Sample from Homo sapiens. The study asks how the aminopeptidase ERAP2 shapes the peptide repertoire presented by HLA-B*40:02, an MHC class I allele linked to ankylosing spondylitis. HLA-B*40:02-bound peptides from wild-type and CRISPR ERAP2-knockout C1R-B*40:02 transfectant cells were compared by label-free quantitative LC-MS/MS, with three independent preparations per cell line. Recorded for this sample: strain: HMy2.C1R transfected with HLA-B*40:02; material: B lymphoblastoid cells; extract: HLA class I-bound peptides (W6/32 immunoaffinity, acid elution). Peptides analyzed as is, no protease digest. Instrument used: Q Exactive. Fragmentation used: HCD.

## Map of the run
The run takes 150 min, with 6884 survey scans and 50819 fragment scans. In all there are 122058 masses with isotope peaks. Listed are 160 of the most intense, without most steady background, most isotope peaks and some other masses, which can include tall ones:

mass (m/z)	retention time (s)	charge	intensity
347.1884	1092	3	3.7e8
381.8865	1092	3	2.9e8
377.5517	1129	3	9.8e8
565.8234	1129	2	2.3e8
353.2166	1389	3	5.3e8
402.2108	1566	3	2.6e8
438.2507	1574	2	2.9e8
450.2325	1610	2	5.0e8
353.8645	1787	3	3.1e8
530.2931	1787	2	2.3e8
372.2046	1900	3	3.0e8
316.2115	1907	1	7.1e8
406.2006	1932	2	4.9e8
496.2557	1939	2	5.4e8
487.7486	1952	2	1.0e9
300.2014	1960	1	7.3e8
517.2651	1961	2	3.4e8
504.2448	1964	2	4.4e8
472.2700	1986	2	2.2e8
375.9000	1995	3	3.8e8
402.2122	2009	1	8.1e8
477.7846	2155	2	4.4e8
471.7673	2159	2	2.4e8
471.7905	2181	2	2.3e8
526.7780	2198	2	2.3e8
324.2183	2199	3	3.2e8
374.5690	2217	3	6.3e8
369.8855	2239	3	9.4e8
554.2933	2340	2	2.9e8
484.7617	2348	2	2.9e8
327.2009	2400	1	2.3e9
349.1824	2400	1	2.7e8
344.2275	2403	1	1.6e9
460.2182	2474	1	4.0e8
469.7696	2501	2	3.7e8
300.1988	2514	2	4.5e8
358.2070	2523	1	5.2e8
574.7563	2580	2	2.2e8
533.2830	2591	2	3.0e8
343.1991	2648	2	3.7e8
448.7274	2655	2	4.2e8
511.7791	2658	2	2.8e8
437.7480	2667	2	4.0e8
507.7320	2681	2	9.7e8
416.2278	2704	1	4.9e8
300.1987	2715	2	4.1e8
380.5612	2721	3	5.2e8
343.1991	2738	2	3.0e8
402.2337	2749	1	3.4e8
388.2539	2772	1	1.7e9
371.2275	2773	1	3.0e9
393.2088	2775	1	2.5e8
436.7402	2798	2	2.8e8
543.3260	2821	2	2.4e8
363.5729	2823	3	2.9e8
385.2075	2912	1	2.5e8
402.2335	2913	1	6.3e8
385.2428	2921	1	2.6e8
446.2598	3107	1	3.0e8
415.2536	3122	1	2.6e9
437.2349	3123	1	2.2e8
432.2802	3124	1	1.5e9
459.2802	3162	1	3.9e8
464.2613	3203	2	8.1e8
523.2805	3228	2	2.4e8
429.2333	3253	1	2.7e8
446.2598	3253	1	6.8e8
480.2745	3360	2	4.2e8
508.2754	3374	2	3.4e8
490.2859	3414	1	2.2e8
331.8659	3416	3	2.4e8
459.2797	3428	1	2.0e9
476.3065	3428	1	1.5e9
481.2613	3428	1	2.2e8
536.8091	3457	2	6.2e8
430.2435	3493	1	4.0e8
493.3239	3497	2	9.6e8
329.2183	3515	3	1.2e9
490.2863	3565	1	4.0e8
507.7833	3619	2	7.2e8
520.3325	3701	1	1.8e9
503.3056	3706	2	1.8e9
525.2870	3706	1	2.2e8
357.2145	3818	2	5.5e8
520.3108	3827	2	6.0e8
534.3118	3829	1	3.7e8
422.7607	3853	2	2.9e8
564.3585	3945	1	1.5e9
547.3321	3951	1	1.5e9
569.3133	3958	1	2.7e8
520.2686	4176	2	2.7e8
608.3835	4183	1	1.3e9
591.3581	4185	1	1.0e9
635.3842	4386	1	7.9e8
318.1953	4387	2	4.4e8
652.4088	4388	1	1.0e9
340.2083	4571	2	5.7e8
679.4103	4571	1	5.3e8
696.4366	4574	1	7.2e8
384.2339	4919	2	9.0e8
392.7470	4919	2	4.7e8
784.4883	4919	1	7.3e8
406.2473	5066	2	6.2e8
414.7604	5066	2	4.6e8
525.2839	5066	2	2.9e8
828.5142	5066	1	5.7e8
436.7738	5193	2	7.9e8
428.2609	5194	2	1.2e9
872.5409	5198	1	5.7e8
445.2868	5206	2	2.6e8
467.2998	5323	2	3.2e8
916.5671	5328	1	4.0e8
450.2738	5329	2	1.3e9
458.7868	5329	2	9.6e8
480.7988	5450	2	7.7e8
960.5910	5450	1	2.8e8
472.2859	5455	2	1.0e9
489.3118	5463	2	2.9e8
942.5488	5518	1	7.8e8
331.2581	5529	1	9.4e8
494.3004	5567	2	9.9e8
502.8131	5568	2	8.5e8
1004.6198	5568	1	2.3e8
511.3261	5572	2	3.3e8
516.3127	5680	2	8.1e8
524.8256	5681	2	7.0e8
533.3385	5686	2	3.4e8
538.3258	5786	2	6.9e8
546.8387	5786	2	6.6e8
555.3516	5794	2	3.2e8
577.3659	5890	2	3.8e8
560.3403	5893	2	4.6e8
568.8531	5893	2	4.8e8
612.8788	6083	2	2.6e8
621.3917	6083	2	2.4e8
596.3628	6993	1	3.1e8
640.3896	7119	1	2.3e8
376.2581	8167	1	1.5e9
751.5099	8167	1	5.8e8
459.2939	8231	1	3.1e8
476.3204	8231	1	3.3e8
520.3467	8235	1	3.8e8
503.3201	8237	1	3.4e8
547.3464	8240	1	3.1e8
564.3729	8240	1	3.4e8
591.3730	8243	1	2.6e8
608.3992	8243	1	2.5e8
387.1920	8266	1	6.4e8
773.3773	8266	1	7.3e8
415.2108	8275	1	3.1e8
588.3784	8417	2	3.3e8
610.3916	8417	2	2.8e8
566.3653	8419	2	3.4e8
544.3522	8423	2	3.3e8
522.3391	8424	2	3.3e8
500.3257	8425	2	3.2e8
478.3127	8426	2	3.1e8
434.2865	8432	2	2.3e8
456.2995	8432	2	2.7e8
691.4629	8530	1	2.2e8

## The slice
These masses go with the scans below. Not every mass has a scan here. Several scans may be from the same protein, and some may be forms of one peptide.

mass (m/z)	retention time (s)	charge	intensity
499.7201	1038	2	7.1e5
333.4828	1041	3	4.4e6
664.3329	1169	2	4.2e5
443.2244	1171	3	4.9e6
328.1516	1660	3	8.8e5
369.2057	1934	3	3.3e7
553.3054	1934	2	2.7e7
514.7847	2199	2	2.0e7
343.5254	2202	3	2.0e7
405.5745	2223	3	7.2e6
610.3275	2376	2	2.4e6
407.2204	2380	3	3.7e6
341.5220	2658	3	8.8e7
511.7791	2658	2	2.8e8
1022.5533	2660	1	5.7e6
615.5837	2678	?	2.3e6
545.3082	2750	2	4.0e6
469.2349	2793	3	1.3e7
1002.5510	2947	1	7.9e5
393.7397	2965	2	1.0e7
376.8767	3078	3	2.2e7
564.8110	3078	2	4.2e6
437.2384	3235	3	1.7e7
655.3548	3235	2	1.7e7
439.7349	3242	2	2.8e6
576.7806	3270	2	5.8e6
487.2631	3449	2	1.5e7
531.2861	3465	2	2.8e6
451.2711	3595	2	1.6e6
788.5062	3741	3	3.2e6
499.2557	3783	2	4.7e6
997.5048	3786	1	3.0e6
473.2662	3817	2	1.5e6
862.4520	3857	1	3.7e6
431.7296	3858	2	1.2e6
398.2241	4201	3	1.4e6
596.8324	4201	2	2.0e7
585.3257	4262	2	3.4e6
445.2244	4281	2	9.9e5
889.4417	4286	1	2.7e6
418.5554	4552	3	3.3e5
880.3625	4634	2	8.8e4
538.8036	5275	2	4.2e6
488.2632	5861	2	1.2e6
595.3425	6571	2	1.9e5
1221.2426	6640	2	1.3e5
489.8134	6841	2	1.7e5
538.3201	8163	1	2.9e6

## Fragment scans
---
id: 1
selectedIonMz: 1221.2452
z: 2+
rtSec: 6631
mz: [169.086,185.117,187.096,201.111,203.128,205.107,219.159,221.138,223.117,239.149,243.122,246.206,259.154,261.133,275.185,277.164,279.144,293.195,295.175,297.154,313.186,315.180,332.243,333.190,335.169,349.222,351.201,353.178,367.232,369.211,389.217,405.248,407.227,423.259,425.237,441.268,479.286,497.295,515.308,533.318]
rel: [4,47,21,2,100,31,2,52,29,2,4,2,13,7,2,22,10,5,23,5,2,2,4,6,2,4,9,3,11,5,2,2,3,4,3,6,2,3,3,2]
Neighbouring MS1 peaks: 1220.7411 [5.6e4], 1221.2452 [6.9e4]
Interpretation: no peptide assigned

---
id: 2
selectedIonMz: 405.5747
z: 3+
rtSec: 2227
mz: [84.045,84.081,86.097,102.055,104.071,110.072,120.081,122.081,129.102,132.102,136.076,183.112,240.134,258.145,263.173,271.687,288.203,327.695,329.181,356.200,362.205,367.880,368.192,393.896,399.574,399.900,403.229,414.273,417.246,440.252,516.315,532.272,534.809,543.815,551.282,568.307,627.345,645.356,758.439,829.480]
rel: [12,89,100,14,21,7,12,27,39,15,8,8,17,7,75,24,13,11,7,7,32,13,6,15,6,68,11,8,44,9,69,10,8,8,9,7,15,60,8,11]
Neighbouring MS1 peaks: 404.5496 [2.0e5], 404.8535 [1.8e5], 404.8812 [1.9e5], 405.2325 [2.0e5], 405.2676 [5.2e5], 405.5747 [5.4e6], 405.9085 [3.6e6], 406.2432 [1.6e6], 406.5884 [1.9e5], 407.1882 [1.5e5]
Interpretation: KEKAIEVERI - very strong
Interpreted peaks:
immonium L/I 86.097
immonium K-NH3 84.081
y4 516.315
precursor-NH3³⁺ 399.900
y5 645.356
y3 417.246
b2-H2O 240.134
y5-H2O 627.345
y1 132.102
immonium E 102.055
y2 288.203
immonium E-H2O 84.045
y7 829.480
b4-NH3 440.252
y9²⁺ 543.815
y9-H2O²⁺ 534.809
y6 758.439
internal EKA 329.181
b2 258.145
precursor-H2O³⁺ 399.574

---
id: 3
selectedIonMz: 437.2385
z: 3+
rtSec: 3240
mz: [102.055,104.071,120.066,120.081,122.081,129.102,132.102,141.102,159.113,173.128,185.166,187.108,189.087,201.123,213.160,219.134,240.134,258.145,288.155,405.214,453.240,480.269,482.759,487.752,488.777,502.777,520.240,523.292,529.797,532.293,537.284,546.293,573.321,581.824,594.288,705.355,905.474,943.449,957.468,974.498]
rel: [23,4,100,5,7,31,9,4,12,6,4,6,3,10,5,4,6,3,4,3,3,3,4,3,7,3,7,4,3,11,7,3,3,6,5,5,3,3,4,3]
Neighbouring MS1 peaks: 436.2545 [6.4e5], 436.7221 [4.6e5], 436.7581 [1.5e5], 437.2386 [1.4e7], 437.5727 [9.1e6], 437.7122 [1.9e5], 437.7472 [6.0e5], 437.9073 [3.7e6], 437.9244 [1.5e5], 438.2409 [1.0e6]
Interpretation: KEFDGKSLVSVT - very strong
Interpreted peaks:
y1 120.066
y1-H2O 102.055
internal VS-CO 159.113
y2-H2O 201.123
b4 520.240
b10-H2O²⁺ 537.284
b2-H2O 240.134
internal VS 187.108
b6 705.355
immonium F 120.081
internal LV 213.160
y2 219.134
y3-H2O 288.155
internal LV-CO 185.166
b8 905.474
b3 405.214
b10²⁺ 546.293
b2 258.145
b8²⁺ 453.240
b9²⁺ 502.777

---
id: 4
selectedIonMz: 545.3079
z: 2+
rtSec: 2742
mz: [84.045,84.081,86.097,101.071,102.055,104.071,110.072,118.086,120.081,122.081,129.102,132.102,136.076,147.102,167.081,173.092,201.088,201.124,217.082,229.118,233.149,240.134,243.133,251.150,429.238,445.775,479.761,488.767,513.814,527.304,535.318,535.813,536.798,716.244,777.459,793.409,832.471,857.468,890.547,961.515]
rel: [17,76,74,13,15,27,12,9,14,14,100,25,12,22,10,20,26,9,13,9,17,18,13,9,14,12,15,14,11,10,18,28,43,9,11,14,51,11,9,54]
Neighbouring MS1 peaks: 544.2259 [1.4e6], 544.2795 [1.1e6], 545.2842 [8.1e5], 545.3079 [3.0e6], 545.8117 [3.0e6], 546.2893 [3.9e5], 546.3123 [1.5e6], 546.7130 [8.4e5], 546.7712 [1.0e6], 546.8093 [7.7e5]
Interpretation: KEAQRIMTL - very strong
Interpreted peaks:
immonium K-NH3 84.081
immonium L/I 86.097
y8 961.515
y7 832.471
precursor-NH3²⁺ 536.798
y1 132.102
b2-H2O 240.134
y2 233.149
immonium E-H2O 84.045
immonium E 102.055
b8²⁺ 479.761
b7²⁺ 429.238
immonium Q 101.071
b7 857.468

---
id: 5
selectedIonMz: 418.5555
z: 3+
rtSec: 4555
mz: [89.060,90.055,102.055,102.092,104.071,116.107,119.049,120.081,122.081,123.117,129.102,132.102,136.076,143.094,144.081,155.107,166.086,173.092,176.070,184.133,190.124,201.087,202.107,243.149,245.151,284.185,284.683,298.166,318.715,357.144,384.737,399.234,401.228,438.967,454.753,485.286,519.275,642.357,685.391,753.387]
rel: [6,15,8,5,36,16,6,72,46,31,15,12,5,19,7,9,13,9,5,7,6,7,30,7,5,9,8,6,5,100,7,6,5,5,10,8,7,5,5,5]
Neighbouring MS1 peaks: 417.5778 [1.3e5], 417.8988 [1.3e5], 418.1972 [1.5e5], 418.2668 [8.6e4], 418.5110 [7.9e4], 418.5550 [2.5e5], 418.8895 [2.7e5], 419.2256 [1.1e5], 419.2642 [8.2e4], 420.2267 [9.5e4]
Interpretation: REIKDFFEVA - strong
Interpreted peaks:
immonium F 120.081
y1 90.055
immonium E 102.055
b3 399.234
b5 642.357

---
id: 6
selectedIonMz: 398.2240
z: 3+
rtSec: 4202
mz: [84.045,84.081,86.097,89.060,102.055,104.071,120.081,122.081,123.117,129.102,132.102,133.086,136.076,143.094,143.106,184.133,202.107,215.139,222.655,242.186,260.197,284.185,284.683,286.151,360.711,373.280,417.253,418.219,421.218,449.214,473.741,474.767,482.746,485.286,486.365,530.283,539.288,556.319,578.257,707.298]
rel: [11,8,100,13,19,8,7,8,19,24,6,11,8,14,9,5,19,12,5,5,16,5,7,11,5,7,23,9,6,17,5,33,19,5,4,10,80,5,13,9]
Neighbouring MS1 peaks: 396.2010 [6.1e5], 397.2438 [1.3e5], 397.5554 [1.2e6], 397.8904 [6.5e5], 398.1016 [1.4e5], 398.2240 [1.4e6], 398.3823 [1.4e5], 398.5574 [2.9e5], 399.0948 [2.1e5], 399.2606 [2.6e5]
Interpretation: REYEELIKL - very strong
Interpreted peaks:
immonium L/I 86.097
immonium E 102.055
b3 449.214
y2 260.197
b4 578.257
immonium E-H2O 84.045
b2 286.151
b5 707.298
immonium Y 136.076
immonium K-NH3 84.081
y3 373.280
a3 421.218
y1 132.102
y2-H2O 242.186
y4 486.365

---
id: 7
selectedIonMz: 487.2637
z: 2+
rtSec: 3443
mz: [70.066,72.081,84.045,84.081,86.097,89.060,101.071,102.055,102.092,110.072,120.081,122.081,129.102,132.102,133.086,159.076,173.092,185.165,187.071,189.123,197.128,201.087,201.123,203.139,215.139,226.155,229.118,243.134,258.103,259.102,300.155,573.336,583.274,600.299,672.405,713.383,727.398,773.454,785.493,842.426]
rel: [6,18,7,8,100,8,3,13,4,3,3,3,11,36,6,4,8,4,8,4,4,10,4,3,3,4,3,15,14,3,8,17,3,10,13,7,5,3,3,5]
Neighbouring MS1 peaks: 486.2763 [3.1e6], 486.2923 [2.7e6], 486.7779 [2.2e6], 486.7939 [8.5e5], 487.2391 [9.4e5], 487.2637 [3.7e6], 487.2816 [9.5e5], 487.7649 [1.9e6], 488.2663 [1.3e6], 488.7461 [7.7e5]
Interpretation: DIKENLEL - weak; KEVDQIEL - very weak
Interpreted peaks, taking the likeliest candidate:
immonium L/I 86.097
y1 132.102
y2-H2O 243.134
immonium E 102.055
b5 600.299
immonium K-NH3 84.081
b6 713.383
immonium E-H2O 84.045
b7 842.426
y6-H2O 727.398
a2 201.123
b2 229.118
b5-NH3 583.274

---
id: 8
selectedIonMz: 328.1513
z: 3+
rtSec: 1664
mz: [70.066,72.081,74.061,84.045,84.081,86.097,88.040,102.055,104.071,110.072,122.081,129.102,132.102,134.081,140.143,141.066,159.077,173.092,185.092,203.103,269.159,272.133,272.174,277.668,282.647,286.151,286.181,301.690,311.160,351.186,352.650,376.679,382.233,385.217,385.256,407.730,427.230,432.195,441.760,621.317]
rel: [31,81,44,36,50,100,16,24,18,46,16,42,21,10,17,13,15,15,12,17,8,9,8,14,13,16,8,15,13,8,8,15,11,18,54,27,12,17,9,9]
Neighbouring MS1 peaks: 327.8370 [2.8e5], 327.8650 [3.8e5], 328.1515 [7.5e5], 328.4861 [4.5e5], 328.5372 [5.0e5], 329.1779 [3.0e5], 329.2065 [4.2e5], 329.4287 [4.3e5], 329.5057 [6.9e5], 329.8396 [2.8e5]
Interpretation: TEMGHGTHL - very strong
Interpreted peaks:
immonium L/I 86.097
immonium H 110.072
a1 74.061
immonium E-H2O 84.045
immonium E 102.055
y1 132.102
y8-H2O²⁺ 432.195
a2 203.103
y7²⁺ 376.679
y6²⁺ 311.160
y5²⁺ 282.647
y4 427.230
y6 621.317
y2 269.159

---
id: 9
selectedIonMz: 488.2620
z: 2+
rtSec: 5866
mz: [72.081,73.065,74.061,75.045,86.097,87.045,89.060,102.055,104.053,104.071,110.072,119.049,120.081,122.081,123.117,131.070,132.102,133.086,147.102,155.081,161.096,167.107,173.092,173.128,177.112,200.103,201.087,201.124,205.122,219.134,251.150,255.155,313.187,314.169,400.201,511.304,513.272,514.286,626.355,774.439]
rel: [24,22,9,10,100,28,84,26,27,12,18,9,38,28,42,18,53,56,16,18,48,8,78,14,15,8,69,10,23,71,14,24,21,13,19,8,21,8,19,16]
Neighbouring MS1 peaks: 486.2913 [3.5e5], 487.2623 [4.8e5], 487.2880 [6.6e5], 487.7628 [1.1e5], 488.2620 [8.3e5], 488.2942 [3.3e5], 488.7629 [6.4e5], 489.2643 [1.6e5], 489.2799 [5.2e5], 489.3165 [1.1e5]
Interpretation: AEIAQLMSL - very strong
Interpreted peaks:
immonium L/I 86.097
a2 173.092
y2 219.134
b2 201.087
y1 132.102
immonium M 104.053
immonium E 102.055
internal IAQ 313.187
b5 513.272
b6 626.355
b3 314.169
y2-H2O 201.124
internal AQ 200.103

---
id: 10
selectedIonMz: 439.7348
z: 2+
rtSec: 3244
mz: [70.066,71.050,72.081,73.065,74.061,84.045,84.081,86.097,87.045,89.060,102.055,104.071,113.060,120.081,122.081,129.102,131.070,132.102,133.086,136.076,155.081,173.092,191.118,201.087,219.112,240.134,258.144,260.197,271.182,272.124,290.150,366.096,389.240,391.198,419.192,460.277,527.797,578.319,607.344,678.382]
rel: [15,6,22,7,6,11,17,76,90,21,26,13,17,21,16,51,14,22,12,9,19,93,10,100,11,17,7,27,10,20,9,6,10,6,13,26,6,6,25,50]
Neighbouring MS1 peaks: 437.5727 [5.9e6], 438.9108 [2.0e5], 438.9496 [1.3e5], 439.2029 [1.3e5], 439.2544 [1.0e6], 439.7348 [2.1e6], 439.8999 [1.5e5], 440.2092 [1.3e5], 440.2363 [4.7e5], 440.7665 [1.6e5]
Interpretation: AEAFAEKL - very strong
Interpreted peaks:
b2 201.087
a2 173.092
immonium L/I 86.097
y6 678.382
y2 260.197
immonium E 102.055
y4 460.277
y5 607.344
y1 132.102
immonium F 120.081
b3 272.124
internal EK-H2O 240.134
immonium K-NH3 84.081
b4 419.192
immonium E-H2O 84.045
internal AF 219.112
y3 389.240
internal AF-CO 191.118
internal AFA 290.150
internal EK 258.144
a4 391.198

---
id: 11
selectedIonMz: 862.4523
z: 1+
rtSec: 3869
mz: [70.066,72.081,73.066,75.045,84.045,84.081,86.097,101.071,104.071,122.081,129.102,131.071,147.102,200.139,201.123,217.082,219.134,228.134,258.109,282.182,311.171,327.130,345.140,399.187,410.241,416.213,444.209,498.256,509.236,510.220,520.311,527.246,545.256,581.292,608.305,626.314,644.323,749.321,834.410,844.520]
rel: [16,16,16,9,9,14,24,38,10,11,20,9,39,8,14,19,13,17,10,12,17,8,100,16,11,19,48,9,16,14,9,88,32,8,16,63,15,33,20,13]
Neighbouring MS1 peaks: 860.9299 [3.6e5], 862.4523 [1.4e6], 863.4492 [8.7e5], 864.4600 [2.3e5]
Interpretation: SEQVTVSL - very strong
Interpreted peaks:
b3 345.140
b5-H2O 527.246
b6-H2O 626.314
b4 444.209
immonium Q 101.071
b5 545.256
immonium L/I 86.097
a4 416.213
b2 217.082
internal QV 228.134
immonium V 72.081
b6 644.323
y2-H2O 201.123
y2 219.134
internal EQ 258.109
immonium E-H2O 84.045
internal QV-CO 200.139

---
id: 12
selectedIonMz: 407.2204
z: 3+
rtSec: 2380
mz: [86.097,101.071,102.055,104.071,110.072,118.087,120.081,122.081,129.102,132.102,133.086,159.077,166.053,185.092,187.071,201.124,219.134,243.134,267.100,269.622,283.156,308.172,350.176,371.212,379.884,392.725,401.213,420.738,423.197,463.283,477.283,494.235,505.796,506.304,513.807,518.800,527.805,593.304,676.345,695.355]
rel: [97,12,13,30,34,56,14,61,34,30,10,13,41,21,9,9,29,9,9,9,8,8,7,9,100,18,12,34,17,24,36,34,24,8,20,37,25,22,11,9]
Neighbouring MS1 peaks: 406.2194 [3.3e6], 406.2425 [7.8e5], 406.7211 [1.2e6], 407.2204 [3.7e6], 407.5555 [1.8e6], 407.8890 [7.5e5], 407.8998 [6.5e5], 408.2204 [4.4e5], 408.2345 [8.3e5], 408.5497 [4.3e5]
Interpretation: READRVILTM(ox) - strong
Interpreted peaks:
immonium L/I 86.097
y1 166.053
b9-H2O²⁺ 518.800
b8²⁺ 477.283
b7²⁺ 420.738
b9²⁺ 527.805
immonium E 102.055
precursor-H2O³⁺ 401.213
y2 267.100

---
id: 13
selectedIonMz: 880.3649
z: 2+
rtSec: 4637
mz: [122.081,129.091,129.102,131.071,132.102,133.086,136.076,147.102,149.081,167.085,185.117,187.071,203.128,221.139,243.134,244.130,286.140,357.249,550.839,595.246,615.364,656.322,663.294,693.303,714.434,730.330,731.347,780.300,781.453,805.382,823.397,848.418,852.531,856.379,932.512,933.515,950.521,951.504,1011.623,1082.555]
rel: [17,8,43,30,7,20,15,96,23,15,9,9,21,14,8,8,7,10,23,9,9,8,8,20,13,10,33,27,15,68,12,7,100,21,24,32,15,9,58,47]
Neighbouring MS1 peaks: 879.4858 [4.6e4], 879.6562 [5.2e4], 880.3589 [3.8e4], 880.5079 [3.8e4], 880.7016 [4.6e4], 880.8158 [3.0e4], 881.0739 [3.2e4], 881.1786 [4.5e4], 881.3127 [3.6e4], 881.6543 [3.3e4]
Interpretation: no confident match

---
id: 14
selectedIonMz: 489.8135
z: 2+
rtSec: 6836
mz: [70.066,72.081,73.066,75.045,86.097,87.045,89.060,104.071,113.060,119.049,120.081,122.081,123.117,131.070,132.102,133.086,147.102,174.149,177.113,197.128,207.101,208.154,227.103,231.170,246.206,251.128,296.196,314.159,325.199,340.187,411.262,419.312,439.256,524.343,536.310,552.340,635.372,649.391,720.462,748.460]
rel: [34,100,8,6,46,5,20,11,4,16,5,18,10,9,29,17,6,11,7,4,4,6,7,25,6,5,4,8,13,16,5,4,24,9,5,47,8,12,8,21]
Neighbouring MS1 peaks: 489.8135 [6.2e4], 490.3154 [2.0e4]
Interpretation: PELVLPVVL - very strong
Interpreted peaks:
immonium V 72.081
b5 552.340
immonium L/I 86.097
immonium P 70.066
y1 132.102
y2 231.170
b4 439.256
b7 748.460
b3 340.187
b6 649.391
a5 524.343
a7 720.462
b2 227.103
a4 411.262
internal PV 197.128
internal PVV 296.196

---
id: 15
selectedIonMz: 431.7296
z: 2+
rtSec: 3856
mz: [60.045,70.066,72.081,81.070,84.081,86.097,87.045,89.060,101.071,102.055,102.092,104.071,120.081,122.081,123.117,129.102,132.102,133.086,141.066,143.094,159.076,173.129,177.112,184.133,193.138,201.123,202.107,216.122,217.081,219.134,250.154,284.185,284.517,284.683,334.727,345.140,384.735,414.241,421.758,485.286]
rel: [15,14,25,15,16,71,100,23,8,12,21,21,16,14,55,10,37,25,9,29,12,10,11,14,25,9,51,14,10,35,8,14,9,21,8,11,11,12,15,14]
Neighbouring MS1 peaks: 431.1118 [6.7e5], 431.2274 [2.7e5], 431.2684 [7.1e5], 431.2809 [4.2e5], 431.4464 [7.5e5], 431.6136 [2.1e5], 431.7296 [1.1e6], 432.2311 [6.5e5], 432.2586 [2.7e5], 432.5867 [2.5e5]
The same neutral mass as scan 11, in a different charge state and at about the same time. Recurring here: scan 11's b2, b3 and y2.
Interpretation: SEQVTVSL - strong
Interpreted peaks:
immonium L/I 86.097
y1 132.102
y2 219.134
immonium V 72.081
a1 60.045
immonium E 102.055
b3 345.140
b2 217.081
y2-H2O 201.123
immonium Q 101.071

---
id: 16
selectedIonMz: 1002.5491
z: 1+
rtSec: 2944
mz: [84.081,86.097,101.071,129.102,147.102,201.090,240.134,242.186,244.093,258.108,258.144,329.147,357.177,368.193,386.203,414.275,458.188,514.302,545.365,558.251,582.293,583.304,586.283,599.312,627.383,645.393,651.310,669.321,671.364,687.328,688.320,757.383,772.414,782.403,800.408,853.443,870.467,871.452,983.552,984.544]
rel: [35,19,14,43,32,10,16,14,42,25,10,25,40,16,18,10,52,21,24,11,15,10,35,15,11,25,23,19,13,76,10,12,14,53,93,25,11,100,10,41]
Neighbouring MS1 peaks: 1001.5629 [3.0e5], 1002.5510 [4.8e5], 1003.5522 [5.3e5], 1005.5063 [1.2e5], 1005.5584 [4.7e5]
Interpretation: AEQEKTLAL - very strong
Interpreted peaks:
b8 871.452
b7 800.408
b6 687.328
b7-H2O 782.403
b4 458.188
precursor-H2O 984.544
immonium K-NH3 84.081
b5 586.283
b8-H2O 853.443
b3 329.147
internal EQ 258.108
y5 545.365
b6-H2O 669.321
immonium L/I 86.097
internal QEK 386.203
internal EK-H2O 240.134
internal QEK-H2O 368.193
immonium Q 101.071
b2 201.090
internal EK 258.144

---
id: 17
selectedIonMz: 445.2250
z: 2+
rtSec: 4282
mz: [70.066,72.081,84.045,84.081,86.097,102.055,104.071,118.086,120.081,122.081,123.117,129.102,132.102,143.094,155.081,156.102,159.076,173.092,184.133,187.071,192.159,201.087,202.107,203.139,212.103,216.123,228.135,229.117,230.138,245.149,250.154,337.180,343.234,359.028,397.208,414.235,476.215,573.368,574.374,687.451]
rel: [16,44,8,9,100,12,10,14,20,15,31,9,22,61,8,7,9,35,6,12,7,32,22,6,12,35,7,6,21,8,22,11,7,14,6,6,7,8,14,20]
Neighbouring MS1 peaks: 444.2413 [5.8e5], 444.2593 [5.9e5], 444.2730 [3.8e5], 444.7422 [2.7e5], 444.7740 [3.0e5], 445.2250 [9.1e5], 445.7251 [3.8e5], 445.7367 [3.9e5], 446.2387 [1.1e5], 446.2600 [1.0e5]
Interpretation: AEGAFPNLA - strong
Interpreted peaks:
immonium L/I 86.097
a2 173.092
b2 201.087
immonium F 120.081
immonium P 70.066
immonium E 102.055
immonium E-H2O 84.045
b5 476.215
y2 203.139
y4-NH3 397.208
y4 414.235

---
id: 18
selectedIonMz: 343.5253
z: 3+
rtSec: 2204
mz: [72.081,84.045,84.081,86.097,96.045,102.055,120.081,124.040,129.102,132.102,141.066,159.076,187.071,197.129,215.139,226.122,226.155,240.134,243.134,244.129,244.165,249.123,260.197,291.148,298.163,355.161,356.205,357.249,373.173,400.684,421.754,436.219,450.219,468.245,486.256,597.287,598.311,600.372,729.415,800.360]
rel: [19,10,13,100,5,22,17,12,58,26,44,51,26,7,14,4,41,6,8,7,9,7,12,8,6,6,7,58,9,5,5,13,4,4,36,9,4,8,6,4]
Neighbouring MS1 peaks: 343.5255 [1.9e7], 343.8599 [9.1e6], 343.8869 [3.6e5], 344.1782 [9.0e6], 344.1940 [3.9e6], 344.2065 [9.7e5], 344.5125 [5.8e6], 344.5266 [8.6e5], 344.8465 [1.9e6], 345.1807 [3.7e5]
Interpretation: GELEKDPKL - very strong
Interpreted peaks:
immonium L/I 86.097
y3 357.249
a2 159.076
internal PK 226.155
internal LEKD 486.256
y1 132.102
b2 187.071
immonium E 102.055
internal EL-CO 215.139
immonium K-NH3 84.081
y2 260.197
immonium E-H2O 84.045
internal EKD 373.173
y5 600.372
internal EL 243.134
y6-H2O²⁺ 356.205
internal KD 244.129
internal EKD-H2O 355.161
y6 729.415
y7²⁺ 421.754

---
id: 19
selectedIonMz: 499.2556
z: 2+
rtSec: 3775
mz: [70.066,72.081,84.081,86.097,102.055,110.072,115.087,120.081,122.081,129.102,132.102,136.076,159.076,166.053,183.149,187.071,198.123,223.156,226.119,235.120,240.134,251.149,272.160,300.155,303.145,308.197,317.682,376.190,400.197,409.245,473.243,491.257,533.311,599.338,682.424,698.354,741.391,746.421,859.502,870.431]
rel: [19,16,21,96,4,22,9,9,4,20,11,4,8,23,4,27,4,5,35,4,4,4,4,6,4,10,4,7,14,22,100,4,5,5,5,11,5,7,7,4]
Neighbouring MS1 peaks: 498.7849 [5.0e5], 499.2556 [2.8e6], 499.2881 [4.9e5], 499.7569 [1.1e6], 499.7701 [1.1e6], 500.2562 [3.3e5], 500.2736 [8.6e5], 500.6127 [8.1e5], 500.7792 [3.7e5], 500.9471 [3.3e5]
Interpretation: GEIPQPPLM(ox) - very strong
Interpreted peaks:
y4 473.243
immonium L/I 86.097
internal PQ 226.119
b2 187.071
y1 166.053
y4-CH4SO 409.245
immonium P 70.066
y6 698.354
internal PPL 308.197
a2 159.076
y3 376.190
b3 300.155
internal PQPPL 533.311
internal PQ-CO 198.123
immonium E 102.055
a3 272.160
Another precursor seems to contribute: KELEVPHF (2+), giving y2 303.145, y3 400.197, b5 599.338, y6 741.391, y7 870.431

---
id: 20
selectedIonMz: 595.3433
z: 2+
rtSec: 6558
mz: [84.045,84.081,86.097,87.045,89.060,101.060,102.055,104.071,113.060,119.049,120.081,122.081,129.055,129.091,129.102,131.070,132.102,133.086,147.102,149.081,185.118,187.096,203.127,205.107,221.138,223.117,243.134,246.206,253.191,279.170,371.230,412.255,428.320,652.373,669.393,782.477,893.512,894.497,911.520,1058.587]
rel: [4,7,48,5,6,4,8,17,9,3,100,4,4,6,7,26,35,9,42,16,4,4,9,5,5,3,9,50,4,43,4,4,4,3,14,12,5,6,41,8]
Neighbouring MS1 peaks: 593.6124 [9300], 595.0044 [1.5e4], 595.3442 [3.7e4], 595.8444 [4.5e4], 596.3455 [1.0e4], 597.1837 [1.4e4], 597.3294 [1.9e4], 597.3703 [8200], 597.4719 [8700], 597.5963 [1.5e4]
Interpretation: KELQGLLEFL - very strong
Interpreted peaks:
immonium F 120.081
immonium L/I 86.097
y2 279.170
b8 911.520
y1 132.102
b6 669.393
b7 782.477
internal EL 243.134
b9 1058.587
immonium E 102.055
immonium K-NH3 84.081
b8-NH3 894.497
b8-H2O 893.512
b3 371.230
immonium E-H2O 84.045
internal LQGL 412.255
b6-NH3 652.373

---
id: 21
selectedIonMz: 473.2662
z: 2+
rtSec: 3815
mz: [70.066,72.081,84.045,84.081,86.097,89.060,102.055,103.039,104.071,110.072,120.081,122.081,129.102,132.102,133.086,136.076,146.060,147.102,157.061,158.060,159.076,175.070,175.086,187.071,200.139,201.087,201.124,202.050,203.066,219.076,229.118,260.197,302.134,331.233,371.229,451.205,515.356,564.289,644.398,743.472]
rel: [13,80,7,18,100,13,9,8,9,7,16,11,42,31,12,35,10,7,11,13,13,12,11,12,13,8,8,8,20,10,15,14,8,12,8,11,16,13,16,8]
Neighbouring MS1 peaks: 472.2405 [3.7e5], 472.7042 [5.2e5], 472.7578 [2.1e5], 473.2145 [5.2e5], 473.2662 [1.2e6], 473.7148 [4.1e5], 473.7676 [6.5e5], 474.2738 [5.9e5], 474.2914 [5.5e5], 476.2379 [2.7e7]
Interpretation: SDVEAIAKL - very strong
Interpreted peaks:
immonium L/I 86.097
immonium V 72.081
y1 132.102
b2 203.066
immonium K-NH3 84.081
y5 515.356
y6 644.398
internal VE 229.118
y2 260.197
internal AK 200.139
a2 175.070
y3 331.233
immonium E 102.055
internal VE-CO 201.124
b3 302.134
y7 743.472
internal EA 201.087
immonium E-H2O 84.045

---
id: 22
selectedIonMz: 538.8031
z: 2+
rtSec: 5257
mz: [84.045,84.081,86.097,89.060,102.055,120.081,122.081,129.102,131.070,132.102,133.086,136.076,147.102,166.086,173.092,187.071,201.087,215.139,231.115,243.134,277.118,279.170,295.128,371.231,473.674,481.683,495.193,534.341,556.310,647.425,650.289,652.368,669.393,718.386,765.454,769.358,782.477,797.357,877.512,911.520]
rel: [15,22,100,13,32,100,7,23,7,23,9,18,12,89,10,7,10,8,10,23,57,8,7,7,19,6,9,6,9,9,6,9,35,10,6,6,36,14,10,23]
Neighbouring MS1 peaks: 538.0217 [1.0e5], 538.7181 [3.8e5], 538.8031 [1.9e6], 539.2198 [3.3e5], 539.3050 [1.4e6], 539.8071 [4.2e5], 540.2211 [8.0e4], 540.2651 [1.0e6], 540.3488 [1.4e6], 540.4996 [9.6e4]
Compared with scan 20, the neutral mass is about 113.08 Da lighter. Shared peaks include that scan's b3, b6, b7 and b8. Shifted by that mass: scan 20's y2 to 166.086 (y1 here).
Interpretation: KELQGLLEF - very strong
Interpreted peaks:
immonium F 120.081
immonium L/I 86.097
y1 166.086
y2-H2O 277.118
b7 782.477
b6 669.393
immonium E 102.055
b8 911.520
internal EL 243.134
immonium K-NH3 84.081
immonium E-H2O 84.045
b6-NH3 652.368
b5 556.310
internal EL-CO 215.139
y2 295.128
b3 371.231
b7-NH3 765.454

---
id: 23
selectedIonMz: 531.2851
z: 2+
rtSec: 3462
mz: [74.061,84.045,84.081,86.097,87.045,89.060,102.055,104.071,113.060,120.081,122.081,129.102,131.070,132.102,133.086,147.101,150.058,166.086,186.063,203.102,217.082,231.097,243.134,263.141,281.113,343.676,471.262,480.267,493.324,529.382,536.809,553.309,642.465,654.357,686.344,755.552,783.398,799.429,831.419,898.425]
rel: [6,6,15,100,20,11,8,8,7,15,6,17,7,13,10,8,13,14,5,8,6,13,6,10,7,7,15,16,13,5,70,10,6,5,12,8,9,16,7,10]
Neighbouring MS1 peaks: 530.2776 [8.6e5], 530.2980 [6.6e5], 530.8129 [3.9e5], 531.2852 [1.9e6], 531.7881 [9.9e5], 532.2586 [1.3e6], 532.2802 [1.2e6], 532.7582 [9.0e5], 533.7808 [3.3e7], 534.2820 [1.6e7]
Interpretation: SEKQVNILM - very strong
Interpreted peaks:
immonium L/I 86.097
b7 799.429
immonium K-NH3 84.081
y1 150.058
b6 686.344
y2 263.141
immonium E 102.055
b6²⁺ 343.676
immonium E-H2O 84.045
b2 217.082

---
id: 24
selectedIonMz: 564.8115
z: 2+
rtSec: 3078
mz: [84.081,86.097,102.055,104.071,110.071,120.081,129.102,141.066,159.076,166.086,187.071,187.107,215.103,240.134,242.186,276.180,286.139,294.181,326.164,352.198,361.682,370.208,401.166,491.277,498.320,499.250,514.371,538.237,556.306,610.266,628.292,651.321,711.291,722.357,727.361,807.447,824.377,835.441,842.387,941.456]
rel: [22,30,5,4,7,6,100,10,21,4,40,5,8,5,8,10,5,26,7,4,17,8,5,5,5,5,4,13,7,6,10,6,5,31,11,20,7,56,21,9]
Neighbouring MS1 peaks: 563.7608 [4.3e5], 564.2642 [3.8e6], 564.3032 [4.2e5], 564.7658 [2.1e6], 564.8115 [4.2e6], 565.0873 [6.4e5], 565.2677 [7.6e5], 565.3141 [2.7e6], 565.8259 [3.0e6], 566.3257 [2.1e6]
Interpretation: REHDIAIKF - very strong
Interpreted peaks:
b7 835.441
b6 722.357
immonium L/I 86.097
y2 294.181
immonium K-NH3 84.081
a7 807.447
b6²⁺ 361.682
b4 538.237
b5²⁺ 326.164
immonium H 110.071
immonium F 120.081
b5 651.321
immonium E 102.055
y1 166.086

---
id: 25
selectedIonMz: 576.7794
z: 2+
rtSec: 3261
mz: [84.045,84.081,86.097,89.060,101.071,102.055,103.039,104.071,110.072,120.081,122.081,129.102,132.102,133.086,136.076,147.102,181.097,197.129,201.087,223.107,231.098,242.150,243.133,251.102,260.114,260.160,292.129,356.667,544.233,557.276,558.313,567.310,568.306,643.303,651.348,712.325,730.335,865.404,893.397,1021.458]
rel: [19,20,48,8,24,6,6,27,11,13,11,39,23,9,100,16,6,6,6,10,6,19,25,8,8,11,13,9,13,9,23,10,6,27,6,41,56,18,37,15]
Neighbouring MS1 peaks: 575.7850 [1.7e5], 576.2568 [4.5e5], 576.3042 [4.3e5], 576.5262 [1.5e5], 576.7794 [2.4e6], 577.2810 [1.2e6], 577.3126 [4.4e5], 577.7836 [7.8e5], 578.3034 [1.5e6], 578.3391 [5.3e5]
Interpretation: REEEVSYQL - very strong
Interpreted peaks:
immonium Y 136.076
b6 730.335
immonium L/I 86.097
b6-H2O 712.325
b7 893.397
b5 643.303
y2-NH3 243.133
immonium Q 101.071
y1 132.102
immonium E-H2O 84.045
y2-H2O 242.150
a7 865.404
b8 1021.458
internal YQ 292.129
b4 544.233
y2 260.160
internal SY-CO 223.107
b6-H2O²⁺ 356.667
internal SY 251.102
immonium E 102.055

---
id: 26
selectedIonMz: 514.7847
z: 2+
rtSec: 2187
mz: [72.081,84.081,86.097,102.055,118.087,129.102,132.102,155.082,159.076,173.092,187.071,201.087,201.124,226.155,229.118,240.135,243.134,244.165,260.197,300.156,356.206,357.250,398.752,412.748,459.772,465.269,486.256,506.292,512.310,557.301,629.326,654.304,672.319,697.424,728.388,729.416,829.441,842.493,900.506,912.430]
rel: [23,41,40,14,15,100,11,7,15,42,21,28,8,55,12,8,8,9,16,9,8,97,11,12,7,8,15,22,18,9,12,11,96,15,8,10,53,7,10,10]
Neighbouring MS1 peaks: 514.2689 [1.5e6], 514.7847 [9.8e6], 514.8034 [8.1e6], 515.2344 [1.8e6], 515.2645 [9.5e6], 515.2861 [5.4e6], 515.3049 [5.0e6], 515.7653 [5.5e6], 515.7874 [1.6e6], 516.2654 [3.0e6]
The same neutral mass as scan 18, in a different charge state and at about the same time. Recurring here: scan 18's b2, y1, y2, y3 and y6.
Interpretation: GELEKDPKL - very strong
Interpreted peaks:
y3 357.250
b6 672.319
immonium K-NH3 84.081
immonium L/I 86.097
b2 187.071
y2 260.197
a2 159.076
internal LEKD 486.256
immonium E 102.055
y7-H2O²⁺ 412.748
b6-H2O 654.304
y1 132.102
y6 729.416
b5 557.301
b3 300.156
y6-H2O²⁺ 356.206
y7 842.493

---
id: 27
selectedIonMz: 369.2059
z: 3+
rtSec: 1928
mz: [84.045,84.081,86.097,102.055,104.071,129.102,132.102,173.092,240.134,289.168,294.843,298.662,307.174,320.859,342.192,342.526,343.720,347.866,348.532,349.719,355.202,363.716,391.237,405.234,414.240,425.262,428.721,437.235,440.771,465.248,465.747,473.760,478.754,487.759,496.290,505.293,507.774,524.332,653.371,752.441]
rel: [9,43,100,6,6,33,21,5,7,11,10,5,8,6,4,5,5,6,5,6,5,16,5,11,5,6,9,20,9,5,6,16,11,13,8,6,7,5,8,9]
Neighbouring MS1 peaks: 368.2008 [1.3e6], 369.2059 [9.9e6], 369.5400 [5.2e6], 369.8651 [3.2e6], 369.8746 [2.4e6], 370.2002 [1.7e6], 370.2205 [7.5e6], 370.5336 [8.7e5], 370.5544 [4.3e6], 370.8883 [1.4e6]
Against scan 4, the neutral mass is about 15.99 Da heavier. Recurring here: scan 4's y1. Moved by the same mass, divided by the ion's charge: scan 4's b7²⁺ to 437.235, b8²⁺ to 487.759.
Interpretation: KEAQRIM(ox)TL - very strong
Interpreted peaks:
immonium L/I 86.097
immonium K-NH3 84.081
y1 132.102
b7²⁺ 437.235
b6²⁺ 363.716
b8²⁺ 487.759
b8-H2O²⁺ 478.754
immonium E-H2O 84.045
b7-NH3²⁺ 428.721
b5²⁺ 307.174
b2-H2O 240.134
immonium E 102.055
b5-NH3²⁺ 298.662
b6-NH3²⁺ 355.202

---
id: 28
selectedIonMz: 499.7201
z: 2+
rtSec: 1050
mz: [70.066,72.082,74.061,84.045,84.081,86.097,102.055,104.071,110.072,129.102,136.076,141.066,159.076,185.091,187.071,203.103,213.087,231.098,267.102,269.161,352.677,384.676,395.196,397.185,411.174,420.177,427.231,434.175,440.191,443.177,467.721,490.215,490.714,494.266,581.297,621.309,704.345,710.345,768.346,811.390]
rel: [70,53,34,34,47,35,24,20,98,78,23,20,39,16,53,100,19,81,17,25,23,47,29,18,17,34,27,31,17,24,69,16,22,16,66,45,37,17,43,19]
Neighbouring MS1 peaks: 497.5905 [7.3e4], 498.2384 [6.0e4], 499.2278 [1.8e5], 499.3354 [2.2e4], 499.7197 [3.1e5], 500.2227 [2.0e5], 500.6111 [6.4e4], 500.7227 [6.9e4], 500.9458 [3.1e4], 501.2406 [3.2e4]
Compared with scan 8, the neutral mass is about 15.99 Da heavier. The peaks in common include that scan's y2, y4 and y6. Moved by the same mass, divided by the ion's charge: scan 8's y7²⁺ to 384.676.
Interpretation: TEM(ox)GHGTHL - very strong
Interpreted peaks:
a2 203.103
immonium H 110.072
b2 231.098
precursor-CH4SO²⁺ 467.721
y7²⁺ 384.676
y6 621.309
y7 768.346
internal GT 159.076
y7-CH4SO 704.345
immonium L/I 86.097
a1 74.061
immonium E-H2O 84.045
b8²⁺ 434.175
y4 427.231
y2 269.161
immonium E 102.055
y7-CH4SO²⁺ 352.677
precursor-H2O²⁺ 490.714
internal GT-H2O 141.066
b2-H2O 213.087
y8-H2O²⁺ 440.191

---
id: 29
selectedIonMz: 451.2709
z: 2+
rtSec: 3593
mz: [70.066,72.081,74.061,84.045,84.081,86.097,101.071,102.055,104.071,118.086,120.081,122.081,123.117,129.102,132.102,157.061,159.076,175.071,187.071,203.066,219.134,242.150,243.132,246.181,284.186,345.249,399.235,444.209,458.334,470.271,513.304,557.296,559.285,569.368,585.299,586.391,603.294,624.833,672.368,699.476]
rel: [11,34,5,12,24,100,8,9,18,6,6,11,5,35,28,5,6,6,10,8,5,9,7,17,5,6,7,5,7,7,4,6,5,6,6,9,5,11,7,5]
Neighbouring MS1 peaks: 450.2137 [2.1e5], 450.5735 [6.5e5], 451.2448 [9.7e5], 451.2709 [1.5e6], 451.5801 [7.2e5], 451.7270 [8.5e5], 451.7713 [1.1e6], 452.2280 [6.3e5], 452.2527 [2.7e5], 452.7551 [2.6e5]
Interpretation: SDIQIVKV - very strong
Interpreted peaks:
immonium L/I 86.097
immonium V 72.081
immonium K-NH3 84.081
y2 246.181
immonium Q-NH3 84.045
internal IQ 242.150
y5 586.391
b2 203.066
immonium Q 101.071
y4 458.334
b5 557.296
y5-NH3 569.368
a2 175.071
y3 345.249
y1 118.086
y6 699.476
b4 444.209

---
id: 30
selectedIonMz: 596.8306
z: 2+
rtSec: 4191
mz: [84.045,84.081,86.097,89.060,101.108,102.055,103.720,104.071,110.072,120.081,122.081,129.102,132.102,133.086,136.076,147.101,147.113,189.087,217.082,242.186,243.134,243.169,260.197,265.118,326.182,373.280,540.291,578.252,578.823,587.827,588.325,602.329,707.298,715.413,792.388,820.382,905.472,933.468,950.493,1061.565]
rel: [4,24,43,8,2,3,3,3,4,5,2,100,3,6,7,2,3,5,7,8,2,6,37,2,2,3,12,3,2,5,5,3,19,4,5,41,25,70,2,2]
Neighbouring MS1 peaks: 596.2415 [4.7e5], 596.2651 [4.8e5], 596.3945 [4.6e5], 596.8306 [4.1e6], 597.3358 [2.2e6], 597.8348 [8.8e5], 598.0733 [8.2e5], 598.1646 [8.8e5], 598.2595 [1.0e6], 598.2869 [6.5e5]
Same neutral mass as scan 6, in a different charge state and at about the same time. Shared peaks include that scan's b4, b5, y1, y2 and y3.
Interpretation: REYEELIKL - very strong
Interpreted peaks:
b7 933.468
immonium L/I 86.097
b6 820.382
y2 260.197
a7 905.472
immonium K-NH3 84.081
b5 707.298
y2-H2O 242.186
immonium Y 136.076
y2-NH3 243.169
precursor-H2O²⁺ isotope 588.325
precursor-H2O²⁺ 587.827
a6 792.388
immonium E-H2O 84.045
y1 132.102
b4 578.252
y3 373.280
immonium E 102.055
b8 1061.565
immonium K 101.108
internal EL 243.134

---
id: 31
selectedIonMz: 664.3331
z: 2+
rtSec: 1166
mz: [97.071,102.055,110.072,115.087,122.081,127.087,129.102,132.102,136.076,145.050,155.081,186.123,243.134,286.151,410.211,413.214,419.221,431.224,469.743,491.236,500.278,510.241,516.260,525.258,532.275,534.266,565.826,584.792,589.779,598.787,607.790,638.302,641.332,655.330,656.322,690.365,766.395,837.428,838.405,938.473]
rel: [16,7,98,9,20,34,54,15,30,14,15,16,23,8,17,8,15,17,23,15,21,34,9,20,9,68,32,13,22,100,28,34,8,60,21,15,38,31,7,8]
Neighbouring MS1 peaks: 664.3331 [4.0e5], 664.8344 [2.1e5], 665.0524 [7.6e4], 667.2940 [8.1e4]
Interpretation: RESHQKATEEL - very strong
Interpreted peaks:
b10²⁺ 598.787
immonium H 110.072
b9²⁺ 534.266
precursor-H2O²⁺ 655.330
b6 766.395
b5 638.302
b4 510.241
b7 837.428
y2-H2O 243.134
b8²⁺ 469.743
b10-H2O²⁺ 589.779
b9-H2O²⁺ 525.258
b7-H2O²⁺ 410.211
y1 132.102
y4 491.236
y6 690.365
b7²⁺ 419.221
b8 938.473
b2 286.151
immonium E 102.055

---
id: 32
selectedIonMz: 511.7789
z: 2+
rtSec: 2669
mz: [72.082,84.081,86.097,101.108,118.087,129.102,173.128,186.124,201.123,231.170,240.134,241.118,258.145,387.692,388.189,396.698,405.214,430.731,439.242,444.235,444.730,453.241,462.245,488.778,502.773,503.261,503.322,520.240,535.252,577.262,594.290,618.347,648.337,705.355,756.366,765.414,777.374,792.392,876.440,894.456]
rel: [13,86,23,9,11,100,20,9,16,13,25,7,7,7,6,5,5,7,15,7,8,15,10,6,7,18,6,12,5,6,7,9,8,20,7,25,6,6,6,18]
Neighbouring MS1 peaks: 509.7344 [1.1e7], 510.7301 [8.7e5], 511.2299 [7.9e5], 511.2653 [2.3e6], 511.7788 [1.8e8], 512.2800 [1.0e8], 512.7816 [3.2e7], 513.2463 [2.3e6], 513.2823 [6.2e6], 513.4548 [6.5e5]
Relative to scan 3, this peptide measures about 287.15 Da lighter. Recurring here: that scan's b2, b3, b4, b6 and b8²⁺.
Interpretation: KEFDGKSLV - very strong
Interpreted peaks:
immonium K-NH3 84.081
b2-H2O 240.134
y7 765.414
immonium L/I 86.097
b6 705.355
internal SL-CO 173.128
y8 894.456
internal SL 201.123
b8²⁺ 453.241
y2 231.170
immonium V 72.082
b4 520.240
y1 118.087
a1 101.108
internal GK 186.124
y6 618.347
b8-NH3²⁺ 444.730
b8-H2O²⁺ 444.235
b2 258.145
precursor-H2O²⁺ 502.773
b7-H2O²⁺ 387.692
b2-NH3 241.118
b5 577.262
y5 503.322
b3-NH3 388.189
y8-H2O 876.440
b7 792.392
b3 405.214
b7²⁺ 396.698

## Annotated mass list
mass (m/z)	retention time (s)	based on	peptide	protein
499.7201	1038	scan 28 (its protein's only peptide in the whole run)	TEM(ox)GHGTHL	ACOX1 (rests on one peptide)
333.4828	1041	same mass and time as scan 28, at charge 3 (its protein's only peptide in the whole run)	TEM(ox)GHGTHL	ACOX1 (rests on one peptide)
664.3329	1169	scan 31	RESHQKATEEL	MX2
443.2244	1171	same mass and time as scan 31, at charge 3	RESHQKATEEL	MX2
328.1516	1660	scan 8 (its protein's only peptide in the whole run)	TEMGHGTHL	ACOX1 (rests on one peptide)
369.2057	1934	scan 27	KEAQRIM(ox)TL	IER2
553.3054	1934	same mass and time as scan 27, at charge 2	KEAQRIM(ox)TL	IER2
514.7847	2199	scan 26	GELEKDPKL	CNOT11
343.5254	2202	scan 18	GELEKDPKL	CNOT11
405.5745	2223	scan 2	KEKAIEVERI	GBP2
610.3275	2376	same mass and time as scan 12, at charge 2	READRVILTM(ox)	GON4L
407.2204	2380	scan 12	READRVILTM(ox)	GON4L
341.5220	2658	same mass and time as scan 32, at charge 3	KEFDGKSLV	HSP90AB1 (or a close relative)
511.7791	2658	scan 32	KEFDGKSLV	HSP90AB1 (or a close relative)
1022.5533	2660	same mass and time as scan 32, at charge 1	KEFDGKSLV	HSP90AB1 (or a close relative)
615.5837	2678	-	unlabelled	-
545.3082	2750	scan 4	KEAQRIMTL	IER2
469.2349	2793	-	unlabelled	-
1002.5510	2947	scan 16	AEQEKTLAL	GBP2
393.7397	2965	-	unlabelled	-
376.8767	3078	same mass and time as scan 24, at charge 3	REHDIAIKF	CDC27
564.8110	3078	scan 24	REHDIAIKF	CDC27
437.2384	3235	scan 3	KEFDGKSLVSVT	HSP90AB1 (or a close relative)
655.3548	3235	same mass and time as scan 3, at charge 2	KEFDGKSLVSVT	HSP90AB1 (or a close relative)
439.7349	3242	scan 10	AEAFAEKL	EXOC1
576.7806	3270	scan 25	REEEVSYQL	EXOC1
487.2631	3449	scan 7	DIKENLEL (only a guess)	-
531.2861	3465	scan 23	SEKQVNILM	EXOC1
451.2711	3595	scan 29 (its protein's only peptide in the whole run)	SDIQIVKV	ZBTB26 (rests on one peptide)
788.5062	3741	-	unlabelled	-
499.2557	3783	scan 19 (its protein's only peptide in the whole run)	GEIPQPPLM(ox)	SREK1 (rests on one peptide)
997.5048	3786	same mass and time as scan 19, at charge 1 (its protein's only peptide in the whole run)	GEIPQPPLM(ox)	SREK1 (rests on one peptide)
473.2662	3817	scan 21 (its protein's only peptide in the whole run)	SDVEAIAKL	CYBC1 (rests on one peptide)
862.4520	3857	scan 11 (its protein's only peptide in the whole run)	SEQVTVSL	RECQL (rests on one peptide)
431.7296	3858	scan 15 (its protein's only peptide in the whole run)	SEQVTVSL	RECQL (rests on one peptide)
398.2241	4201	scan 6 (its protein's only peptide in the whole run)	REYEELIKL	NEXN (rests on one peptide)
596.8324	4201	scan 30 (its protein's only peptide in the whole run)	REYEELIKL	NEXN (rests on one peptide)
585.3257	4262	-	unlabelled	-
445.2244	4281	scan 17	AEGAFPNLA	IER2
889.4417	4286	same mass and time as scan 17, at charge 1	AEGAFPNLA	IER2
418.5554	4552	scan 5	REIKDFFEVA	EXOC1
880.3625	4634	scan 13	unlabelled	-
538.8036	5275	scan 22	KELQGLLEF	SPAG5
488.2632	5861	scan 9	AEIAQLMSL	HSP90AB1 (or a close relative)
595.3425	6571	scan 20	KELQGLLEFL	SPAG5
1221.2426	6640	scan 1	unlabelled	-
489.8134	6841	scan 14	PELVLPVVL	NOC2L
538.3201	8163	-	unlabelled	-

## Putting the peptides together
- Scans 2 and 16: 2 peptides of Guanylate-binding protein 2 (GBP2, P32456). These scans cover residues 483-492 and 542-550 of its 591 residues.
- Scans 3, 9 and 32: 3 peptides of Heat shock protein HSP 90-beta (HSP90AB1, P08238). These scans cover residues 19-27 and 526-537 of its 724 residues. Each could also come from a close relative.
- Scans 4, 17 and 27: 2 peptides of Immediate early response gene 2 protein (IER2, Q9BTL4). These scans cover residues 5-13 and 167-175 of its 223 residues.
- Scans 5, 10, 23 and 25: 4 peptides of Exocyst complex component 1 (EXOC1, Q9NV70). These scans cover residues 185-192, 210-218, 420-429 and 794-802 of its 894 residues.
- Scans 20 and 22: 2 peptides of Sperm-associated antigen 5 (SPAG5, Q96R06). These scans cover residues 1183-1192 of its 1193 residues.